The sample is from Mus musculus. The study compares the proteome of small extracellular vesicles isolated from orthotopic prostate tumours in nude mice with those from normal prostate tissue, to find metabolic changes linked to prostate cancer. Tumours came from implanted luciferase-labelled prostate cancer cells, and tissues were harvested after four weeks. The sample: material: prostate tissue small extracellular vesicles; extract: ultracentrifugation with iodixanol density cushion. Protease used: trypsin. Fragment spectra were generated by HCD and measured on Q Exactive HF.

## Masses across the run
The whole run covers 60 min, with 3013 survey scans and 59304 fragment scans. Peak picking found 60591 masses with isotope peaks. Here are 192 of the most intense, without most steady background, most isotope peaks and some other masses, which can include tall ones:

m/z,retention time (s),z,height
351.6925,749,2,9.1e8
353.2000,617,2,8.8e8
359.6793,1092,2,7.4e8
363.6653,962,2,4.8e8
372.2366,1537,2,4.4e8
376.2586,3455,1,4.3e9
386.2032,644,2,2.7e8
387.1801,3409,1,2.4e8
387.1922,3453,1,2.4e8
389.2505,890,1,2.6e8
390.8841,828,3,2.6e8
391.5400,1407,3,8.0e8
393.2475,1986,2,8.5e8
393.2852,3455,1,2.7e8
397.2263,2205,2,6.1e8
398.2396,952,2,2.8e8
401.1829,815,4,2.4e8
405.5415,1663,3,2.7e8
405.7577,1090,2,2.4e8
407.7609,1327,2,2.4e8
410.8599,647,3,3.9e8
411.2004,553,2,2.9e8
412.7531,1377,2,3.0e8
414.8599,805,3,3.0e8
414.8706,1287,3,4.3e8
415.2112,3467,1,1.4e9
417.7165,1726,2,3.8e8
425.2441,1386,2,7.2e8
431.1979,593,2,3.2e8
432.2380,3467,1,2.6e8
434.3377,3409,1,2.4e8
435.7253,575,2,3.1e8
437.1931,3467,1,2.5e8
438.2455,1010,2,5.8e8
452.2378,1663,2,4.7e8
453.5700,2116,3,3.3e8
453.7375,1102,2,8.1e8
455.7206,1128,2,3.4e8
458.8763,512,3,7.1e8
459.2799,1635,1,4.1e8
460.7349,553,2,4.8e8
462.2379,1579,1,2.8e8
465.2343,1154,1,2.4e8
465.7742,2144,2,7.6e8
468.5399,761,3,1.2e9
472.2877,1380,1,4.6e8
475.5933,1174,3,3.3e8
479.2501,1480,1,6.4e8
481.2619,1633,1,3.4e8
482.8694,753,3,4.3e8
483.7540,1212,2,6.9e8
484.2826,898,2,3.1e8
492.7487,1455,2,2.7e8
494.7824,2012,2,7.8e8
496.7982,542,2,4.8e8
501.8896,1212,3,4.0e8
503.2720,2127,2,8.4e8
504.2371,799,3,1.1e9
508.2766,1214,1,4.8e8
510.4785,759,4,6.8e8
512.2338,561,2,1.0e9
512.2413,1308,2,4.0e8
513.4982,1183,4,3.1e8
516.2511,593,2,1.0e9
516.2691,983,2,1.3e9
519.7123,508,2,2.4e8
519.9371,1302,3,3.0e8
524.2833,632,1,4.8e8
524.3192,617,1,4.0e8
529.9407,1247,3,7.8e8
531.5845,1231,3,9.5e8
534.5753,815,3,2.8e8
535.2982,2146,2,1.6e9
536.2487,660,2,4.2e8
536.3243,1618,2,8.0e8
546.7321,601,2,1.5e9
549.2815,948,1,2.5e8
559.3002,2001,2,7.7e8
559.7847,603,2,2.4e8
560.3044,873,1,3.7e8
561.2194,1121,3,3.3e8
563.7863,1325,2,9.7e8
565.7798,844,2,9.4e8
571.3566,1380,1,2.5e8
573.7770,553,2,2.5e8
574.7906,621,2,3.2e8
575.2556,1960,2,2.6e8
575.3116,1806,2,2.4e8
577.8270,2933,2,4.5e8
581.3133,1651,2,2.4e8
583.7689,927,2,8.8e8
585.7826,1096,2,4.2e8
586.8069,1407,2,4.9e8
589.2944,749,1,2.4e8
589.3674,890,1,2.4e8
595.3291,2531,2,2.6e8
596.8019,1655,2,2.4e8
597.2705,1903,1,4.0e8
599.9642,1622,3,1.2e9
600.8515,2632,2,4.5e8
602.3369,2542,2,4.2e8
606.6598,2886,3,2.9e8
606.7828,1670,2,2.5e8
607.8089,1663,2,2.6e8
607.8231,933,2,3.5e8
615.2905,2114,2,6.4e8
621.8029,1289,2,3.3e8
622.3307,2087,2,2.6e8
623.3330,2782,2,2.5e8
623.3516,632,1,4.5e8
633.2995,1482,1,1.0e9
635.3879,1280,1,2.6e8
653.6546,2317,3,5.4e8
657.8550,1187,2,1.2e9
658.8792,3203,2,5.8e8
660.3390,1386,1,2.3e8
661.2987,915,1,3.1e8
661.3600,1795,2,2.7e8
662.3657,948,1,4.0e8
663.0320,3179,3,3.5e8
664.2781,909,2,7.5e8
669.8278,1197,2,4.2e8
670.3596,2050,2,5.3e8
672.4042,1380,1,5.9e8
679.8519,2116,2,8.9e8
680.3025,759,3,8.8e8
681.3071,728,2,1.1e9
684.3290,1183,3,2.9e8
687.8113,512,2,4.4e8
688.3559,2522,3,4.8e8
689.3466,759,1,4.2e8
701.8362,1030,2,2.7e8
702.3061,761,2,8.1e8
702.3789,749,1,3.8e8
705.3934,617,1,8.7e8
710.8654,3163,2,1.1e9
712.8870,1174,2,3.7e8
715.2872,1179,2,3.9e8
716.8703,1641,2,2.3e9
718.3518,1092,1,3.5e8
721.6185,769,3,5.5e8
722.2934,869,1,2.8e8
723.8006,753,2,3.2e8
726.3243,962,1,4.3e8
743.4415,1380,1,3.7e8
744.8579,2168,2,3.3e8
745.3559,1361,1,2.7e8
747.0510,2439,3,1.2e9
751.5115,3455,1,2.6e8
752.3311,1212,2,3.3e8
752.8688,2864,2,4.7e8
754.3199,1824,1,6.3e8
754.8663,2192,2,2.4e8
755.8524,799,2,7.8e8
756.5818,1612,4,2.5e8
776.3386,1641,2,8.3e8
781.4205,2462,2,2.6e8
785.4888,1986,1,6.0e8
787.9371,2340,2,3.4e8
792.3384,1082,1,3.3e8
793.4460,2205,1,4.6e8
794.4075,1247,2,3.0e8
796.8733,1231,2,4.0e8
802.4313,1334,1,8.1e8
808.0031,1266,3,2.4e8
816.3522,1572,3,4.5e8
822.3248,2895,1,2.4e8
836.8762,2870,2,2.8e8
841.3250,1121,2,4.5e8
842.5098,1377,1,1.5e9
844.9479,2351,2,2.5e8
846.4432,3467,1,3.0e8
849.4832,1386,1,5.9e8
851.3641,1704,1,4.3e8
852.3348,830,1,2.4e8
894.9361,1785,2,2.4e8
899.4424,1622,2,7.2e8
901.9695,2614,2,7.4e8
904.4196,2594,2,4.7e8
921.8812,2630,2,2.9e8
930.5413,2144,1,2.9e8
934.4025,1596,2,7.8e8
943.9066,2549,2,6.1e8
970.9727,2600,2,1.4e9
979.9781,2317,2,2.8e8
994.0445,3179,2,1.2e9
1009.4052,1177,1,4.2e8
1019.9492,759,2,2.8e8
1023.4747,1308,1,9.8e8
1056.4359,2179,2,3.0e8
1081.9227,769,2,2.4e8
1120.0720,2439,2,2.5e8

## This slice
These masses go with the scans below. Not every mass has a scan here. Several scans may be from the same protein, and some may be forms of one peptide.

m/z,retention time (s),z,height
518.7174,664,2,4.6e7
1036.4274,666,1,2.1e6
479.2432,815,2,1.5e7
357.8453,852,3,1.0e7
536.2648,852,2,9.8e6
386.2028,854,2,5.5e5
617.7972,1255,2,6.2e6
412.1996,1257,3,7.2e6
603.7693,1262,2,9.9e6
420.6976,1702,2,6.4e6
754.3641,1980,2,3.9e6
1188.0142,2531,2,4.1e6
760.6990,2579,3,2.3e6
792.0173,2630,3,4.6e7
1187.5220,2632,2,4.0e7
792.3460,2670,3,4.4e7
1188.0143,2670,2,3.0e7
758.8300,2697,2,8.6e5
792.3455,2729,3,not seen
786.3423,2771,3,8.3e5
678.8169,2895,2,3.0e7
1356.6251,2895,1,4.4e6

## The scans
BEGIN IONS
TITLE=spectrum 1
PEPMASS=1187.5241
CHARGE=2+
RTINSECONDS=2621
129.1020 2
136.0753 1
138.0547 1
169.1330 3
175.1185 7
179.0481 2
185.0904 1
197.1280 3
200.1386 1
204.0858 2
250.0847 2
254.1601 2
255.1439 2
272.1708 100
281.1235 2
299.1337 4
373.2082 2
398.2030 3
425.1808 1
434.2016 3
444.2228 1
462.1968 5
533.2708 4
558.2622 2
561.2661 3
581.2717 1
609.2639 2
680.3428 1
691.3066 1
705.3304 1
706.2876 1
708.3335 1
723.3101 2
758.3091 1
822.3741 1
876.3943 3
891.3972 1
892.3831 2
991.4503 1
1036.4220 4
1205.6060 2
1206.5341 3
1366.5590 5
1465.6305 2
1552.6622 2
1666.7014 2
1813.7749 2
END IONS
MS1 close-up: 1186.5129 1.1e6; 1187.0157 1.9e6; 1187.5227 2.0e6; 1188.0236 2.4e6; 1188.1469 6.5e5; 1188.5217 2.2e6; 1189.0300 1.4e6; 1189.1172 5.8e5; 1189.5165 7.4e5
Plausible peptides:
1. VPSNYFNSVC[Carbamidomethyl]GLC[Carbamidomethyl]GNFNGDPR (prob. 0.99)
Interpreted peaks: y2 at 272.1708, y1 at 175.1185, y12 at 1366.5590, internal PSNY at 462.1968, internal PSN at 299.1337, y9 at 1036.4220, a5 at 533.2708, a2 at 169.1330, b4 at 398.2030, y8 at 876.3943, y11 at 1206.5341, b5 at 561.2661, b2 at 197.1280, y2-NH3 at 255.1439, internal PSNYF at 609.2639, y15 at 1666.7014, y14 at 1552.6622, y2-H2O at 254.1601, y13 at 1465.6305, y16 at 1813.7749, b8-NH3 at 892.3831, y5 at 558.2622, internal PSN-H2O at 281.1235, internal PSNYFN at 723.3101, b8-H2O at 891.3972, b7 at 822.3741, a6 at 680.3428, b6 at 708.3335, y6 at 705.3304, Y immonium at 136.0753, internal NYF at 425.1808, b9-NH3 at 991.4503, y4 at 444.2228, b6-NH3 at 691.3066, internal PS at 185.0904

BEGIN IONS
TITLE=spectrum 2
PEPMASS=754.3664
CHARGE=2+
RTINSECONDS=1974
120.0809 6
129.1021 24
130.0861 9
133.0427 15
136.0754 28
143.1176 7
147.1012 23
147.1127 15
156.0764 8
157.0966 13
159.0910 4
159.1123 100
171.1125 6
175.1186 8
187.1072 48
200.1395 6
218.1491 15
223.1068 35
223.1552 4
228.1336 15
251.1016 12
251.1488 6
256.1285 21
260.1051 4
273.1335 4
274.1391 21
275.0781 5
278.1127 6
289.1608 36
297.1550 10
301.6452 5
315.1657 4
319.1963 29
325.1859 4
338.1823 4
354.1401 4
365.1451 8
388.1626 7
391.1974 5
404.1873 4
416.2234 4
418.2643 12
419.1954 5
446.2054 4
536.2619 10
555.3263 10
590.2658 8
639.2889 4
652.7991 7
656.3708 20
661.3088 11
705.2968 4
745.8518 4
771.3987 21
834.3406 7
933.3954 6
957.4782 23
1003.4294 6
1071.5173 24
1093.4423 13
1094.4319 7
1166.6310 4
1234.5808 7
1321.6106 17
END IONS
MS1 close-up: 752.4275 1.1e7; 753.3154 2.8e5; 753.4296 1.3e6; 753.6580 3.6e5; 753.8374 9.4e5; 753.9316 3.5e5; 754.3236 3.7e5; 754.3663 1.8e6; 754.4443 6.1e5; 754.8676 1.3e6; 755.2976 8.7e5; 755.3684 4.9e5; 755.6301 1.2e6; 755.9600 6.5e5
Plausible peptides:
1. SVSYNWDTHVTAK (prob. 0.99)
Interpreted peaks: a2 at 159.1123, b2 at 187.1072, internal SY-CO at 223.1068, y3 at 319.1963, Y immonium at 136.0754, y9 at 1071.5173, y1-H2O at 129.1021, y8 at 957.4782, y7 at 771.3987, b3 at 274.1391, b3-H2O at 256.1285, y6 at 656.3708, y11 at 1321.6106, y1 at 147.1127, y2 at 218.1491, internal SY at 251.1016, y4 at 418.2643, y11^2 at 661.3088, y9^2 at 536.2619, y5 at 555.3263, y1-NH3 at 130.0861, internal SYN at 365.1451, y10 at 1234.5808, y11-NH3^2 at 652.7991, b7-H2O at 834.3406, internal YN at 278.1127, y2-H2O at 200.1395, b4-H2O at 419.1954, p-NH3^2 at 745.8518, W immonium at 159.0910, internal THV at 338.1823, internal DTH at 354.1401

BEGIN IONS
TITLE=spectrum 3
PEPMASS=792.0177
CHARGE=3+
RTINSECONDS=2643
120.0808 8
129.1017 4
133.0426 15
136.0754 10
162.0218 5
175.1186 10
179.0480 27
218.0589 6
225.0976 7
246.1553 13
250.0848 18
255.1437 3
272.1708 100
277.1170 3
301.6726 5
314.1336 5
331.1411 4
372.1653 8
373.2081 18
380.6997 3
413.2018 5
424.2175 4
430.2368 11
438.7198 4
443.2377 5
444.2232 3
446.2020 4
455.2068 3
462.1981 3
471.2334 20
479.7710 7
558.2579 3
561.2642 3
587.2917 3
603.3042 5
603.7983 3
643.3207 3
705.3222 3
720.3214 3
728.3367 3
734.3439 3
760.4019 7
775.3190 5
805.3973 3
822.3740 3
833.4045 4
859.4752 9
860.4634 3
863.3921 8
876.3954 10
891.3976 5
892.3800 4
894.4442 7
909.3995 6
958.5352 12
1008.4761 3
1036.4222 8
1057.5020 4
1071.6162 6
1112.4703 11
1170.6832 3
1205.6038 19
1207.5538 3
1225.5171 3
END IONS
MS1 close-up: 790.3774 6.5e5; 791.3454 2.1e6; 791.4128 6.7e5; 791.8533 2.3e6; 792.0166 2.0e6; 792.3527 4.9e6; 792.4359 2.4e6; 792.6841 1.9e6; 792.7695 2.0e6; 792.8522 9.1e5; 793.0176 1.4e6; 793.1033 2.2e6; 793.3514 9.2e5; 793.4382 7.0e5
The same neutral mass as scan 1, at another charge and at about the same time. Shared peaks include that scan's b7, y1, y2, y4, y5, y6, y8 and y9.
Plausible peptides:
1. VPSNYFNSVC[Carbamidomethyl]GLC[Carbamidomethyl]GNFNGDPR (prob. 0.99)
Interpreted peaks: y2 at 272.1708, C(cam) immonium at 133.0426, y1 at 175.1186, y8 at 876.3954, Y immonium at 136.0754, y9 at 1036.4222, F immonium at 120.0808, b8 at 909.3995, b8-H2O at 891.3976, b8-NH3 at 892.3800, internal C[Carbamidomethyl]GL at 331.1411, y5 at 558.2579, y2-NH3 at 255.1437, b7 at 822.3740, b11 at 1225.5171, y6 at 705.3222, b9 at 1008.4761, internal PSNY at 462.1981, b5 at 561.2642, y4 at 444.2232

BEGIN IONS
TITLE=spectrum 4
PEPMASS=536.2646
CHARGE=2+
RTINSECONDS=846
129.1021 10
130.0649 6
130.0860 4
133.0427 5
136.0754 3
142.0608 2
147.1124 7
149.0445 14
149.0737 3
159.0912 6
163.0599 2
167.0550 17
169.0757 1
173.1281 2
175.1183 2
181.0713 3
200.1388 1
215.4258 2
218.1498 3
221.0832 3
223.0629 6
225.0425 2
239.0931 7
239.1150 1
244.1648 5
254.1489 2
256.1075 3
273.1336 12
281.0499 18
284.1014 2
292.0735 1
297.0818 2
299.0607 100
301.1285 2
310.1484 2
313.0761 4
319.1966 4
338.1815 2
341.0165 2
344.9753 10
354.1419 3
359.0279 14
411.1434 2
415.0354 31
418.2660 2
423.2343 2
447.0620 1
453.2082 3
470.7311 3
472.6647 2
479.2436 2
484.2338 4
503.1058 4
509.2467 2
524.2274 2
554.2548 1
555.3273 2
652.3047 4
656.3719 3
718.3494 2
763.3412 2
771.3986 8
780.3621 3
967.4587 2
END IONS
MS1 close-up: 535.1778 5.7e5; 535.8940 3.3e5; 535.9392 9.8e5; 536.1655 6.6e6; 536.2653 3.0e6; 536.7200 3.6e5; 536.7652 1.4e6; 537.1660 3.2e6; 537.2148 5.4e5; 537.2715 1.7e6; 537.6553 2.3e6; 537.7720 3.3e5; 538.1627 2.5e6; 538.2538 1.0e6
Compared with scan 2, the neutral mass is about 436.20 Da lighter. Recurring here: that scan's y1, y2, y3, y4, y5, y6 and y7.
Plausible peptides:
1. NWDTHVTAK (prob. 0.99)
Interpreted peaks: a2 at 273.1336, y1-H2O at 129.1021, y7 at 771.3986, y1 at 147.1124, W immonium at 159.0912, y3 at 319.1966, y1-NH3 at 130.0860, y8-NH3^2 at 470.7311, y6 at 656.3719, y2 at 218.1498, b2 at 301.1285, y4 at 418.2660, y5 at 555.3273, b2-NH3 at 284.1014, y8^2 at 479.2436, y2-H2O at 200.1388

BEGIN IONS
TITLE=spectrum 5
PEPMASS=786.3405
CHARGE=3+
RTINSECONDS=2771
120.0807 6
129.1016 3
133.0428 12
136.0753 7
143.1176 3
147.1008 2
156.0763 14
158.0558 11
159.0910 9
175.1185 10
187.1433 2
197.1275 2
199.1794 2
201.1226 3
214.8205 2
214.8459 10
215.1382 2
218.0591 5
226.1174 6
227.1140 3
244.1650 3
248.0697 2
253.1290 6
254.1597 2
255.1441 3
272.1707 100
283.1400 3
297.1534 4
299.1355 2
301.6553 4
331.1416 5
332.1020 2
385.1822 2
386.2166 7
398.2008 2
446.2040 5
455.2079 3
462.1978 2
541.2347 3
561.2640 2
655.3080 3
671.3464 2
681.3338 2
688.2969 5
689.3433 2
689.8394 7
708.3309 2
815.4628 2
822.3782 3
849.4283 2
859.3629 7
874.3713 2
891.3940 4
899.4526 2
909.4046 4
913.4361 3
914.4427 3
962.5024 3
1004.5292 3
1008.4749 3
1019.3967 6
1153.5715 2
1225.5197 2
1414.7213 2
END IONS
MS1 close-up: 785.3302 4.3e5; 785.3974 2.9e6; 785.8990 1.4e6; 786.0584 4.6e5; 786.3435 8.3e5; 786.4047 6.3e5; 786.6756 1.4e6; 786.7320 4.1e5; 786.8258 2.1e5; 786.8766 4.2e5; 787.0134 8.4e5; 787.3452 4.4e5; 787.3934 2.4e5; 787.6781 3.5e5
Compared with scan 3, this peptide measures about 17.03 Da lighter. Recurring here: scan 3's b5, b7, b8, b9, b11, y1 and y2. Moved by the same mass: scan 3's y5 to 541.2347, y6 to 688.2969, y8 to 859.3629, y9 to 1019.3967.
Plausible peptides:
1. VPSNYFNSVC[Carbamidomethyl]GLC[Carbamidomethyl]GNFN[Ammonia-loss]GDPR (prob. 0.70)
2. none of these (prob. 0.30)
Interpreted peaks: y2 at 272.1707, C(cam) immonium at 133.0428, y1 at 175.1185, y8 at 859.3629, Y immonium at 136.0753, F immonium at 120.0807, y9 at 1019.3967, internal C[Carbamidomethyl]G at 218.0591, internal C[Carbamidomethyl]GL at 331.1416, y6 at 688.2969, b8 at 909.4046, b8-H2O at 891.3940, y2-NH3 at 255.1441, b7 at 822.3782, b9 at 1008.4749, y5 at 541.2347, internal PSNY at 462.1978, b11 at 1225.5197, b6 at 708.3309, internal C[Carbamidomethyl]GN at 332.1020, b5 at 561.2640, b4 at 398.2008, internal PSN at 299.1355, y2-H2O at 254.1597, b2 at 197.1275

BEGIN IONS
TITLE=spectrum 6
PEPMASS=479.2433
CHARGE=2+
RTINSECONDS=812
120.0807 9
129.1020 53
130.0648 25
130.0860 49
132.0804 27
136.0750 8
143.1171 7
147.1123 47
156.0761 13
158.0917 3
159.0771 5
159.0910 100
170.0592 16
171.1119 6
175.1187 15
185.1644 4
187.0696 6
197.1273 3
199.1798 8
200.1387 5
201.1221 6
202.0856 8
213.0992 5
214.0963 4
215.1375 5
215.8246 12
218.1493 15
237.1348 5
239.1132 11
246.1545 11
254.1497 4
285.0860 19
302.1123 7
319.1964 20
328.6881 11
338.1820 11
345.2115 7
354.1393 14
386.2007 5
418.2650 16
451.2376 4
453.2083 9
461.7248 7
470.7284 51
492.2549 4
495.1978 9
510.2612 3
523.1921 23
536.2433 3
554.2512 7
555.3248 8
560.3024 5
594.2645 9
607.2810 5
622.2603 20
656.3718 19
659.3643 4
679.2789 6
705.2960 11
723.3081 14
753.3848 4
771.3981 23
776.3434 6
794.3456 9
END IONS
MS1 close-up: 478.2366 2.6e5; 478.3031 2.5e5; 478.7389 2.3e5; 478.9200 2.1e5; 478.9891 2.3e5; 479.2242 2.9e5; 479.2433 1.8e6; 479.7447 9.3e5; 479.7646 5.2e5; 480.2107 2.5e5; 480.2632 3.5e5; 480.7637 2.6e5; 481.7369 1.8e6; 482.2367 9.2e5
Against scan 4, the neutral mass is about 114.04 Da lighter. Shared peaks include scan 4's y1, y2, y3, y4, y5, y6 and y7.
Plausible peptides:
1. WDTHVTAK (prob. 0.99)
Interpreted peaks: W immonium at 159.0910, y1-H2O at 129.1020, p-NH3^2 at 470.7284, y1-NH3 at 130.0860, y1 at 147.1123, y7 at 771.3981, y3 at 319.1964, y6 at 656.3718, y4 at 418.2650, y2 at 218.1493, internal DTH at 354.1393, y6^2 at 328.6881, internal TH at 239.1132, internal THV at 338.1820, internal DTHV at 453.2083, y5 at 555.3248, b2 at 302.1123, y2-NH3 at 201.1221, internal HV at 237.1348, y7^2 at 386.2007, y2-H2O at 200.1387, y7-H2O at 753.3848

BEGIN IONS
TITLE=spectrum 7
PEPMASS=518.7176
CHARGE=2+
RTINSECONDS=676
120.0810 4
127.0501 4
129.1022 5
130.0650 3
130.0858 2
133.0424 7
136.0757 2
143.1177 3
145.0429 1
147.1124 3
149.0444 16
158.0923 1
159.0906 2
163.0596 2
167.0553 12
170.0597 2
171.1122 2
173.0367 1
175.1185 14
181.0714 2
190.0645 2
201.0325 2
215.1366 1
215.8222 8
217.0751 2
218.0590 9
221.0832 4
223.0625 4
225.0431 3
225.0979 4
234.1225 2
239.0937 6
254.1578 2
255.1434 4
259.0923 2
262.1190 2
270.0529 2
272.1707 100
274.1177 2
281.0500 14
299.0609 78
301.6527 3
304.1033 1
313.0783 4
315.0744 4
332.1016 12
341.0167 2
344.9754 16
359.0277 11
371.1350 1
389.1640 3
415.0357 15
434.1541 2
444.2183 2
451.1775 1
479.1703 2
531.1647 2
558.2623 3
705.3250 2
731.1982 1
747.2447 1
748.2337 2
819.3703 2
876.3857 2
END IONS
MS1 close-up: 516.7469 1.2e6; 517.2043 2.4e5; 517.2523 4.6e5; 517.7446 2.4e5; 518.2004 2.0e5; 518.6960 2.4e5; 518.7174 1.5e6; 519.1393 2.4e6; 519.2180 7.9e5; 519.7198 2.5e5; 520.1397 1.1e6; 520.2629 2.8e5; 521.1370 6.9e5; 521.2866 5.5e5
Relative to scan 3, this peptide measures about 1337.61 Da lighter. Recurring here: that scan's y1, y2, y4, y5, y6 and y8.
Plausible peptides:
1. C[Carbamidomethyl]GNFNGDPR (prob. 0.99)
Interpreted peaks: y2 at 272.1707, y1 at 175.1185, b3 at 332.1016, b2 at 218.0590, a1 at 133.0424, y2-NH3 at 255.1434, F immonium at 120.0810, b3-NH3 at 315.0744, y5 at 558.2623, b4 at 479.1703, a2 at 190.0645, y6 at 705.3250, y7 at 819.3703, internal NF-CO at 234.1225, b7-NH3 at 748.2337, y8 at 876.3857, internal NF at 262.1190, y4 at 444.2183, a4 at 451.1775, b7-H2O at 747.2447, y1-NH3 at 158.0923, a3 at 304.1033

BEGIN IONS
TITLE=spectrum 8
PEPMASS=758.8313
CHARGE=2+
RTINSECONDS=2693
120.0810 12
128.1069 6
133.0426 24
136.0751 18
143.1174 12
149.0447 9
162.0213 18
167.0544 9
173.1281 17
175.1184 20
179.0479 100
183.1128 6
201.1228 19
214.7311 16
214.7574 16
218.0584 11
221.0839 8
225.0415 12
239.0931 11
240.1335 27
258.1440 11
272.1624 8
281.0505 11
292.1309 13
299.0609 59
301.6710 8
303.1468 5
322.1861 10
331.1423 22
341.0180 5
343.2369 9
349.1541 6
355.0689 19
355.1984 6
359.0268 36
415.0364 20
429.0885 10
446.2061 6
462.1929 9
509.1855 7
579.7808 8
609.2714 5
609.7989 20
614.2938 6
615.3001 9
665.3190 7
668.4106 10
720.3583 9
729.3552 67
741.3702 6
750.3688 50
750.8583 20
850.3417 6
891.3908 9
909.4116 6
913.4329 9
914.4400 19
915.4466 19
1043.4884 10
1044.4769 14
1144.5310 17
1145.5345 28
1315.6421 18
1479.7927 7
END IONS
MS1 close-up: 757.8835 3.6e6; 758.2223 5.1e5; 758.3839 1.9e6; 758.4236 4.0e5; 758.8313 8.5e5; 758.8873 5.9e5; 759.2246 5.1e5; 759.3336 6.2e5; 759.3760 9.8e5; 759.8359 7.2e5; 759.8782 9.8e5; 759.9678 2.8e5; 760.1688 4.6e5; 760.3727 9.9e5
Plausible peptides:
1. VPSNYFNSVC[Carbamidomethyl]GLC[Carbamidomethyl] (prob. 0.90)
Interpreted peaks: y1 at 179.0479, C(cam) immonium at 133.0426, y3-H2O at 331.1423, Y immonium at 136.0751, y2 at 292.1309, F immonium at 120.0810, y4 at 509.1855, y3 at 349.1541, b8 at 909.4116

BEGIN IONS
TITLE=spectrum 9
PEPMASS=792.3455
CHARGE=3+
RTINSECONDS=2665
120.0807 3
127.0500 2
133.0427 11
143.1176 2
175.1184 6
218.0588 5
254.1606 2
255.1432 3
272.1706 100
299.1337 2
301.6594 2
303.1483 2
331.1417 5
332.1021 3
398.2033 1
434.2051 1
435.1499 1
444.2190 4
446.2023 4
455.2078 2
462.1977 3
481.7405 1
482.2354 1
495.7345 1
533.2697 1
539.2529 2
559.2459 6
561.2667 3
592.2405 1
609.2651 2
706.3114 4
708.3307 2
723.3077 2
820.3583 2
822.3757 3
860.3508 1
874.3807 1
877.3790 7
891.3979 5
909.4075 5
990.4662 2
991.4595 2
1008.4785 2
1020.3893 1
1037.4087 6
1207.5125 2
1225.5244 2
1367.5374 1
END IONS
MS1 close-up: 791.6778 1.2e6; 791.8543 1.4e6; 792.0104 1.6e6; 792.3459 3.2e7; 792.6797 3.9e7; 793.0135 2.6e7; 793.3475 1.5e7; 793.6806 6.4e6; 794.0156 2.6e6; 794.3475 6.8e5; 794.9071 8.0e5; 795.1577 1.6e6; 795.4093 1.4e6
Against scan 1, this peptide measures about 0.98 Da heavier. Recurring here: scan 1's b4, b5, b6, b7, y1, y2 and y4. Moved by the same mass: scan 1's y5 to 559.2459, y6 to 706.3114, y8 to 877.3790, y9 to 1037.4087, y11 to 1207.5125.
Plausible peptides:
1. VPSNYFNSVC[Carbamidomethyl]GLC[Carbamidomethyl]GNFN[Deamidated]GDPR (prob. 0.99)
Interpreted peaks: y2 at 272.1706, C(cam) immonium at 133.0427, y8 at 877.3790, y1 at 175.1184, y5 at 559.2459, y9 at 1037.4087, internal C[Carbamidomethyl]G at 218.0588, b8-H2O at 891.3979, internal C[Carbamidomethyl]GL at 331.1417, b8 at 909.4075, y6 at 706.3114, y4 at 444.2190, internal C[Carbamidomethyl]GN at 332.1021, F immonium at 120.0807, b7 at 822.3757, b5 at 561.2667, y2-NH3 at 255.1432, internal PSNY at 462.1977, b11 at 1225.5244, b9 at 1008.4785, y11 at 1207.5125, b6 at 708.3307, internal PSNYF at 609.2651, b9-NH3 at 991.4595, internal PSNYFN at 723.3077, y2-H2O at 254.1606, internal PSN at 299.1337, y7 at 820.3583, b9-H2O at 990.4662, y9-NH3 at 1020.3893, b4 at 398.2033, internal FN[Deamidated]GD at 435.1499, a5 at 533.2697, y8-NH3 at 860.3508, y12 at 1367.5374

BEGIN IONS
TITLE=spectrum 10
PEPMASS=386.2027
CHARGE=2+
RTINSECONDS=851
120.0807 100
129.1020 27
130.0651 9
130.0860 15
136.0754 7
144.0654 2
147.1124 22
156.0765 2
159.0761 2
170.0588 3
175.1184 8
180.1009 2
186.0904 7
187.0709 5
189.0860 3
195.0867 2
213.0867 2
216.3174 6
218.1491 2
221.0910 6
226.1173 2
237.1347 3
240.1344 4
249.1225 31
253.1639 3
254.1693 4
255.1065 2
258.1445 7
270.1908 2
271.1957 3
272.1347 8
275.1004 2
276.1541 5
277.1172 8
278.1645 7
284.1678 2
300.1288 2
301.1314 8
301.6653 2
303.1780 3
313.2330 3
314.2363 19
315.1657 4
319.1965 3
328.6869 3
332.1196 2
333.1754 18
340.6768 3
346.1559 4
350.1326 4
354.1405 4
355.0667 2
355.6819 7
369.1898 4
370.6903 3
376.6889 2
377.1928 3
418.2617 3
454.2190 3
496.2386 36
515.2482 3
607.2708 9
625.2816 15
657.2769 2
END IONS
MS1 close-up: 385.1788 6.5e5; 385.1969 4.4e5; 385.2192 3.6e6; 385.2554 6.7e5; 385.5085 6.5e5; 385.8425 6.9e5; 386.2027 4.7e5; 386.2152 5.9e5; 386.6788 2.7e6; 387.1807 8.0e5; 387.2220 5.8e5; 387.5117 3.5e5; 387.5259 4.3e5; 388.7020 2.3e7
Compared with scan 6, this peptide measures about 186.08 Da lighter. The peaks in common include that scan's y1, y2, y3, y4 and y6^2.
Plausible peptides:
1. DTHVTAK (prob. 0.99)
Interpreted peaks: y1-H2O at 129.1020, y1 at 147.1124, y1-NH3 at 130.0860, b6 at 625.2816, y5^2 at 278.1645, b3 at 354.1405, y3 at 319.1965, a2 at 189.0860, y4 at 418.2617, y6^2 at 328.6869, p-H2O^2 at 377.1928, y2 at 218.1491

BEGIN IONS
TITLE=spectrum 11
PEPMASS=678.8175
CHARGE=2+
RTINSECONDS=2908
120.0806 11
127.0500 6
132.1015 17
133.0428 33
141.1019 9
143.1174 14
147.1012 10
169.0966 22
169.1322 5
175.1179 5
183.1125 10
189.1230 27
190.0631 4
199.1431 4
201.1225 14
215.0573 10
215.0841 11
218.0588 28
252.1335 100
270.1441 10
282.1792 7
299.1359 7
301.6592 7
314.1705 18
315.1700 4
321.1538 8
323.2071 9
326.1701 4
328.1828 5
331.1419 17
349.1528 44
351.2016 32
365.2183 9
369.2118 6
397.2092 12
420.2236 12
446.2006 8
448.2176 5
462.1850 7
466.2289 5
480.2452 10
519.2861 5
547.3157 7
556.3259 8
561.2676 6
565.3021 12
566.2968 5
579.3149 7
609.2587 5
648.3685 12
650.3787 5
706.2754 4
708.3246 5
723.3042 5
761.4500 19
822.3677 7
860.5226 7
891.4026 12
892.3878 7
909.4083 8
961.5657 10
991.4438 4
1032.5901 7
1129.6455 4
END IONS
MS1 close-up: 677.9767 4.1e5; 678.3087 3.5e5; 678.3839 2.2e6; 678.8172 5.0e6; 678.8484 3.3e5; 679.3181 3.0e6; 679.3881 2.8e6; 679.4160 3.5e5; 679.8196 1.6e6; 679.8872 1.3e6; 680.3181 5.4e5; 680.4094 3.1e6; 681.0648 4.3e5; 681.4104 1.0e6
Relative to scan 8, the neutral mass is about 160.03 Da lighter. Recurring here: that scan's b8. Moved by the same mass: scan 8's y2 to 132.1015 (y1 here), y3 to 189.1230 (y2 here), y4 to 349.1528 (y3 here).
Plausible peptides:
1. VPSNYFNSVC[Carbamidomethyl]GL (prob. 0.99)
Interpreted peaks: y3 at 349.1528, C(cam) immonium at 133.0428, y2 at 189.1230, y1 at 132.1015, y3-H2O at 331.1419, b8-H2O at 891.4026, F immonium at 120.0806, b8 at 909.4083, b8-NH3 at 892.3878, b7 at 822.3677, internal PSN at 299.1359, b5 at 561.2676, a2 at 169.1322, internal PSNYFN at 723.3042, b6 at 708.3246, y4 at 448.2176, b9-NH3 at 991.4438

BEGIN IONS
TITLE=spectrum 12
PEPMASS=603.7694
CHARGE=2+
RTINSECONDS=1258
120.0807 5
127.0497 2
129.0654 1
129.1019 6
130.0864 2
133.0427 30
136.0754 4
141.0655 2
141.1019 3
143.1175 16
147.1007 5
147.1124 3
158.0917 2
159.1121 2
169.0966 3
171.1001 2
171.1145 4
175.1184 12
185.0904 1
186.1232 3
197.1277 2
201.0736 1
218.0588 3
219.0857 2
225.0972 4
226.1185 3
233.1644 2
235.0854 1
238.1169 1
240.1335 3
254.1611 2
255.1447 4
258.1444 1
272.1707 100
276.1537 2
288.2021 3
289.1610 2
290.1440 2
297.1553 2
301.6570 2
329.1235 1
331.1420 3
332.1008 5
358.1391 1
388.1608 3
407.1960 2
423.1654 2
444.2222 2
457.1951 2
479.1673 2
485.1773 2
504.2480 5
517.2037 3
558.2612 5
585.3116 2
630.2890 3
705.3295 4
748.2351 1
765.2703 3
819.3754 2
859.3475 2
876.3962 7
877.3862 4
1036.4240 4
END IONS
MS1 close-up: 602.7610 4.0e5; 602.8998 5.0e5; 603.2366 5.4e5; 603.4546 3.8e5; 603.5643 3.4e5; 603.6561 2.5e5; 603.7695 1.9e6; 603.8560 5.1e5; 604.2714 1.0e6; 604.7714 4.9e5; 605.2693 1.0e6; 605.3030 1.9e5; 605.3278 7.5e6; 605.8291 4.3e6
Against scan 7, this peptide measures about 170.10 Da heavier. Shared peaks include that scan's y1, y2, y4, y5, y6, y7 and y8. Moved by the same mass: that scan's b2 to 388.1608 (b4 here).
Plausible peptides:
1. GLC[Carbamidomethyl]GNFNGDPR (prob. 0.99)
Interpreted peaks: y2 at 272.1707, C(cam) immonium at 133.0427, a2 at 143.1175, y1 at 175.1184, y8 at 876.3962, F immonium at 120.0807, internal C[Carbamidomethyl]GN at 332.1008, y5 at 558.2612, b2 at 171.1145, y2-NH3 at 255.1447, y6 at 705.3295, y9 at 1036.4240, b3 at 331.1420, internal C[Carbamidomethyl]G at 218.0588, b4 at 388.1608, y7 at 819.3754, b5-NH3 at 485.1773, y2-H2O at 254.1611, y1-NH3 at 158.0917, internal C[Carbamidomethyl]GNF at 479.1673, y4 at 444.2222

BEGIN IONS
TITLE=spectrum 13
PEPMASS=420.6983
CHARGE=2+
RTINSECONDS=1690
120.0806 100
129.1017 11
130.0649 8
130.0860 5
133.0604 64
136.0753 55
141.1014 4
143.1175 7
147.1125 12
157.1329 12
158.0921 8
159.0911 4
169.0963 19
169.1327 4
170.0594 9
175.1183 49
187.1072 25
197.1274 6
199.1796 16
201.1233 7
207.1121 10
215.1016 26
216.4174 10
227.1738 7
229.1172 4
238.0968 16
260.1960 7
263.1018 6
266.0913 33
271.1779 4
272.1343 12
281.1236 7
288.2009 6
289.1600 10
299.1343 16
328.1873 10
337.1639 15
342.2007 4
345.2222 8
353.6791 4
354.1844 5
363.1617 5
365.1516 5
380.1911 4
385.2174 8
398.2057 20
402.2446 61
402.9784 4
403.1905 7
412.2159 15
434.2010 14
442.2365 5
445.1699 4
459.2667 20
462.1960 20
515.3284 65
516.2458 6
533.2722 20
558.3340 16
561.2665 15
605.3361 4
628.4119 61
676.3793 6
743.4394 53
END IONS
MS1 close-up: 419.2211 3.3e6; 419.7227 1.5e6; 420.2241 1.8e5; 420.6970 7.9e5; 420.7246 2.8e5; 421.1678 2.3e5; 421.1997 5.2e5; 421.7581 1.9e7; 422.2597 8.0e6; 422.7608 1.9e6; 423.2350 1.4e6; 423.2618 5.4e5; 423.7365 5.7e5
Plausible peptides: unknown

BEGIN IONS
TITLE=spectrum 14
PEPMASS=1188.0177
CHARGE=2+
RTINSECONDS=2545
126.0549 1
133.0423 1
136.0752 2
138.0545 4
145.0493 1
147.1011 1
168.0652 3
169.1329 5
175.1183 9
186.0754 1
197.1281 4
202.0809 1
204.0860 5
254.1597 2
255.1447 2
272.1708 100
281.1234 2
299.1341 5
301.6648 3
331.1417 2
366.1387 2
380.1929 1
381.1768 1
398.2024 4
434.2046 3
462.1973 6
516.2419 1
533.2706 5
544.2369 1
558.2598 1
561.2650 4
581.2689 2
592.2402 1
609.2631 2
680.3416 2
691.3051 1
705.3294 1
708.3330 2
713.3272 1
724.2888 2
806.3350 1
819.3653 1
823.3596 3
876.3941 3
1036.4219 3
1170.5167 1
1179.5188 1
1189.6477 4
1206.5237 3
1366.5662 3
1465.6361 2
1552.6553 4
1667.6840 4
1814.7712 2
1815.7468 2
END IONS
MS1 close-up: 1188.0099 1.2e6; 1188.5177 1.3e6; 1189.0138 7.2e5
Same neutral mass as scan 9, in a different charge state, but 2 min earlier. A modification may sit on another residue here, which would move the fragments between the two sites. The peaks in common include scan 9's b4, b5, b6, y1 and y2.
Plausible peptides:
1. VPSNYFN[Deamidated]SVC[Carbamidomethyl]GLC[Carbamidomethyl]GNFNGDPR (prob. 0.99)
Interpreted peaks: y2 at 272.1708, y1 at 175.1183, internal PSNY at 462.1973, internal PSN at 299.1341, a5 at 533.2706, a2 at 169.1329, y15 at 1667.6840, b5 at 561.2650, b4 at 398.2024, y14 at 1552.6553, b2 at 197.1281, y12 at 1366.5662, b7 at 823.3596, y9 at 1036.4219, y8 at 876.3941, y11 at 1206.5237, internal PSNYF at 609.2631, a6 at 680.3416, y2-NH3 at 255.1447, y13 at 1465.6361, b6 at 708.3330, internal PSNYFN[Deamidated] at 724.2888, internal C[Carbamidomethyl]GL at 331.1417, Y immonium at 136.0752, y2-H2O at 254.1597, internal PSN-H2O at 281.1234, y6 at 705.3294, b6-NH3 at 691.3051, y5 at 558.2598, b7-NH3 at 806.3350, internal SN at 202.0809, b4-NH3 at 381.1768, y7 at 819.3653, C(cam) immonium at 133.0423, b4-H2O at 380.1929, b5-NH3 at 544.2369

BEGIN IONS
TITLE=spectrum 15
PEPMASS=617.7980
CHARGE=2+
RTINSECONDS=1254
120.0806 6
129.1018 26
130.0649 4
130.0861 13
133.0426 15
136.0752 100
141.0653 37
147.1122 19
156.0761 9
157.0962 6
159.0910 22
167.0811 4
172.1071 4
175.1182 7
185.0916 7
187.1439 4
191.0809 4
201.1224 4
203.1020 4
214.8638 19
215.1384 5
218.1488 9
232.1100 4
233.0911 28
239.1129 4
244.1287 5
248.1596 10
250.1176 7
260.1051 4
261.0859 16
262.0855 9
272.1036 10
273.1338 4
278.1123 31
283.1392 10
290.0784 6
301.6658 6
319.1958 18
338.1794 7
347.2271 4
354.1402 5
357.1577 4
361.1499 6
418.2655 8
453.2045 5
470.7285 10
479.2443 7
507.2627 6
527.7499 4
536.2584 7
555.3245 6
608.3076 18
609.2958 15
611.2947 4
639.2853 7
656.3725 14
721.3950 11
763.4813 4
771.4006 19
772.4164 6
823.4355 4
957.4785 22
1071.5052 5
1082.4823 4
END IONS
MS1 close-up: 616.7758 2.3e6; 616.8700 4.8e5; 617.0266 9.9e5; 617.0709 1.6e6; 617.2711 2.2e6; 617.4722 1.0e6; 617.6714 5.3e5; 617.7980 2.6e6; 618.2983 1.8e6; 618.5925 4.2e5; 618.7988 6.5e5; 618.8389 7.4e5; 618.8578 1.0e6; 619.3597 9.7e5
Compared with scan 4, this peptide measures about 163.07 Da heavier. Shared peaks include that scan's y1, y2, y3, y4, y5, y6, y7 and y8^2.
Plausible peptides:
1. YNWDTHVTAK (prob. 0.99)
Interpreted peaks: Y immonium at 136.0752, b2 at 278.1123, y1-H2O at 129.1018, W immonium at 159.0910, y8 at 957.4785, y1 at 147.1122, y7 at 771.4006, y3 at 319.1958, b2-NH3 at 261.0859, y6 at 656.3725, y1-NH3 at 130.0861, y8-NH3^2 at 470.7285, y2 at 218.1488, y4 at 418.2655, a2 at 250.1176, y8^2 at 479.2443, y9^2 at 536.2584, internal THV at 338.1794, y5 at 555.3245, internal DTHV at 453.2045, y9 at 1071.5052, internal DTH at 354.1402, internal TH at 239.1129, y9-NH3^2 at 527.7499, b2-H2O at 260.1051, y2-NH3 at 201.1224

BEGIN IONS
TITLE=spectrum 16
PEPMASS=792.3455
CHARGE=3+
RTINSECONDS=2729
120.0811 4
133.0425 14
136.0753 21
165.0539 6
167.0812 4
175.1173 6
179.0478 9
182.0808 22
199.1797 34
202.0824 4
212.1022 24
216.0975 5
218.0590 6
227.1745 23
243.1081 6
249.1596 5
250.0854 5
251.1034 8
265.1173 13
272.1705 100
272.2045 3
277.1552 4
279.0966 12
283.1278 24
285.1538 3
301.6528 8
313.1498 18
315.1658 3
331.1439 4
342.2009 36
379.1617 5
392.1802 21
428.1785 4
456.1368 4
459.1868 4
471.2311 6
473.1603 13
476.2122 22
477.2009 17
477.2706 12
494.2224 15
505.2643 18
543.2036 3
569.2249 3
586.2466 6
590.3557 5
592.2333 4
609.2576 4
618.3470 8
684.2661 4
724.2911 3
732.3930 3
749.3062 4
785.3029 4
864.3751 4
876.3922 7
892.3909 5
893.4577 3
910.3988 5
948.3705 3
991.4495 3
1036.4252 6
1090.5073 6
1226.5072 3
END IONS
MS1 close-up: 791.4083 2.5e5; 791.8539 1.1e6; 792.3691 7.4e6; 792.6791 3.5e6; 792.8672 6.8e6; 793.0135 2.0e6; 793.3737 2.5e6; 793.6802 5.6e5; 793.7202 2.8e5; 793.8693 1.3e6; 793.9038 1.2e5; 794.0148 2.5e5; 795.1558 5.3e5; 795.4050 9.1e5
Plausible peptides:
1. VPSN[Deamidated]YFNSVC[Carbamidomethyl]GLC[Carbamidomethyl]GNFNGDPR (prob. 0.40)
2. VPSNYFN[Deamidated]SVC[Carbamidomethyl]GLC[Carbamidomethyl]GNFNGDPR (prob. 0.30)
3. none of these (prob. 0.30)
Same sequence; the site is what is uncertain.
Interpreted peaks for the leading candidate: y2 at 272.1705, Y immonium at 136.0753, C(cam) immonium at 133.0425, y8 at 876.3922, y1 at 175.1173, y9 at 1036.4252, b8-H2O at 892.3909, b8 at 910.3988, F immonium at 120.0811, internal C[Carbamidomethyl]GL at 331.1439, b9-H2O at 991.4495, b11 at 1226.5072, internal PSN[Deamidated]YFN at 724.2911

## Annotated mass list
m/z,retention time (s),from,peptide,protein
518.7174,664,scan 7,C[Carbamidomethyl]GNFNGDPR,Fcgbpl1
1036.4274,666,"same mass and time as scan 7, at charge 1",C[Carbamidomethyl]GNFNGDPR,Fcgbpl1
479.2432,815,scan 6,WDTHVTAK,Fcgbpl1
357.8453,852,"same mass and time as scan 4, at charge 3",NWDTHVTAK,Fcgbpl1
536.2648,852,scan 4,NWDTHVTAK,Fcgbpl1
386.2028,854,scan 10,DTHVTAK,Fcgbpl1
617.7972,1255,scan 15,YNWDTHVTAK,Fcgbpl1
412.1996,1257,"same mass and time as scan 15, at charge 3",YNWDTHVTAK,Fcgbpl1
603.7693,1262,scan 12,GLC[Carbamidomethyl]GNFNGDPR,Fcgbpl1
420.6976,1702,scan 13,not assigned,-
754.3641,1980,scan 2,SVSYNWDTHVTAK,Fcgbpl1
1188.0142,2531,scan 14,VPSNYFN[Deamidated]SVC[Carbamidomethyl]GLC[Carbamidomethyl]GNFNGDPR,Fcgbpl1
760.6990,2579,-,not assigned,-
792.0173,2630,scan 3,VPSNYFNSVC[Carbamidomethyl]GLC[Carbamidomethyl]GNFNGDPR,Fcgbpl1
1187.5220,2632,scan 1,VPSNYFNSVC[Carbamidomethyl]GLC[Carbamidomethyl]GNFNGDPR,Fcgbpl1
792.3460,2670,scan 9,VPSNYFNSVC[Carbamidomethyl]GLC[Carbamidomethyl]GNFN[Deamidated]GDPR,Fcgbpl1
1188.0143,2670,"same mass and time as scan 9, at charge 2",VPSNYFNSVC[Carbamidomethyl]GLC[Carbamidomethyl]GNFN[Deamidated]GDPR,Fcgbpl1
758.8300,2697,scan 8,VPSNYFNSVC[Carbamidomethyl]GLC[Carbamidomethyl],Fcgbpl1
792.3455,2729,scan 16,VPSN[Deamidated]YFNSVC[Carbamidomethyl]GLC[Carbamidomethyl]GNFNGDPR (only a guess),"Fcgbpl1, if the peptide is right"
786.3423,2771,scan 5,VPSNYFNSVC[Carbamidomethyl]GLC[Carbamidomethyl]GNFN[Ammonia-loss]GDPR (uncertain),"Fcgbpl1, if the peptide is right"
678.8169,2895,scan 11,VPSNYFNSVC[Carbamidomethyl]GL,Fcgbpl1
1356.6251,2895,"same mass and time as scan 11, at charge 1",VPSNYFNSVC[Carbamidomethyl]GL,Fcgbpl1

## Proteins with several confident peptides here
- Scans 1, 2, 3, 4, 6, 7, 8, 9, 10, 11, 12, 14 and 15: 10 peptides of Mucin-2 (Fcgbpl1, E9PVG8). These scans cover residues 562-595 of its 2581 residues. Scans 5 and 16 may belong here too.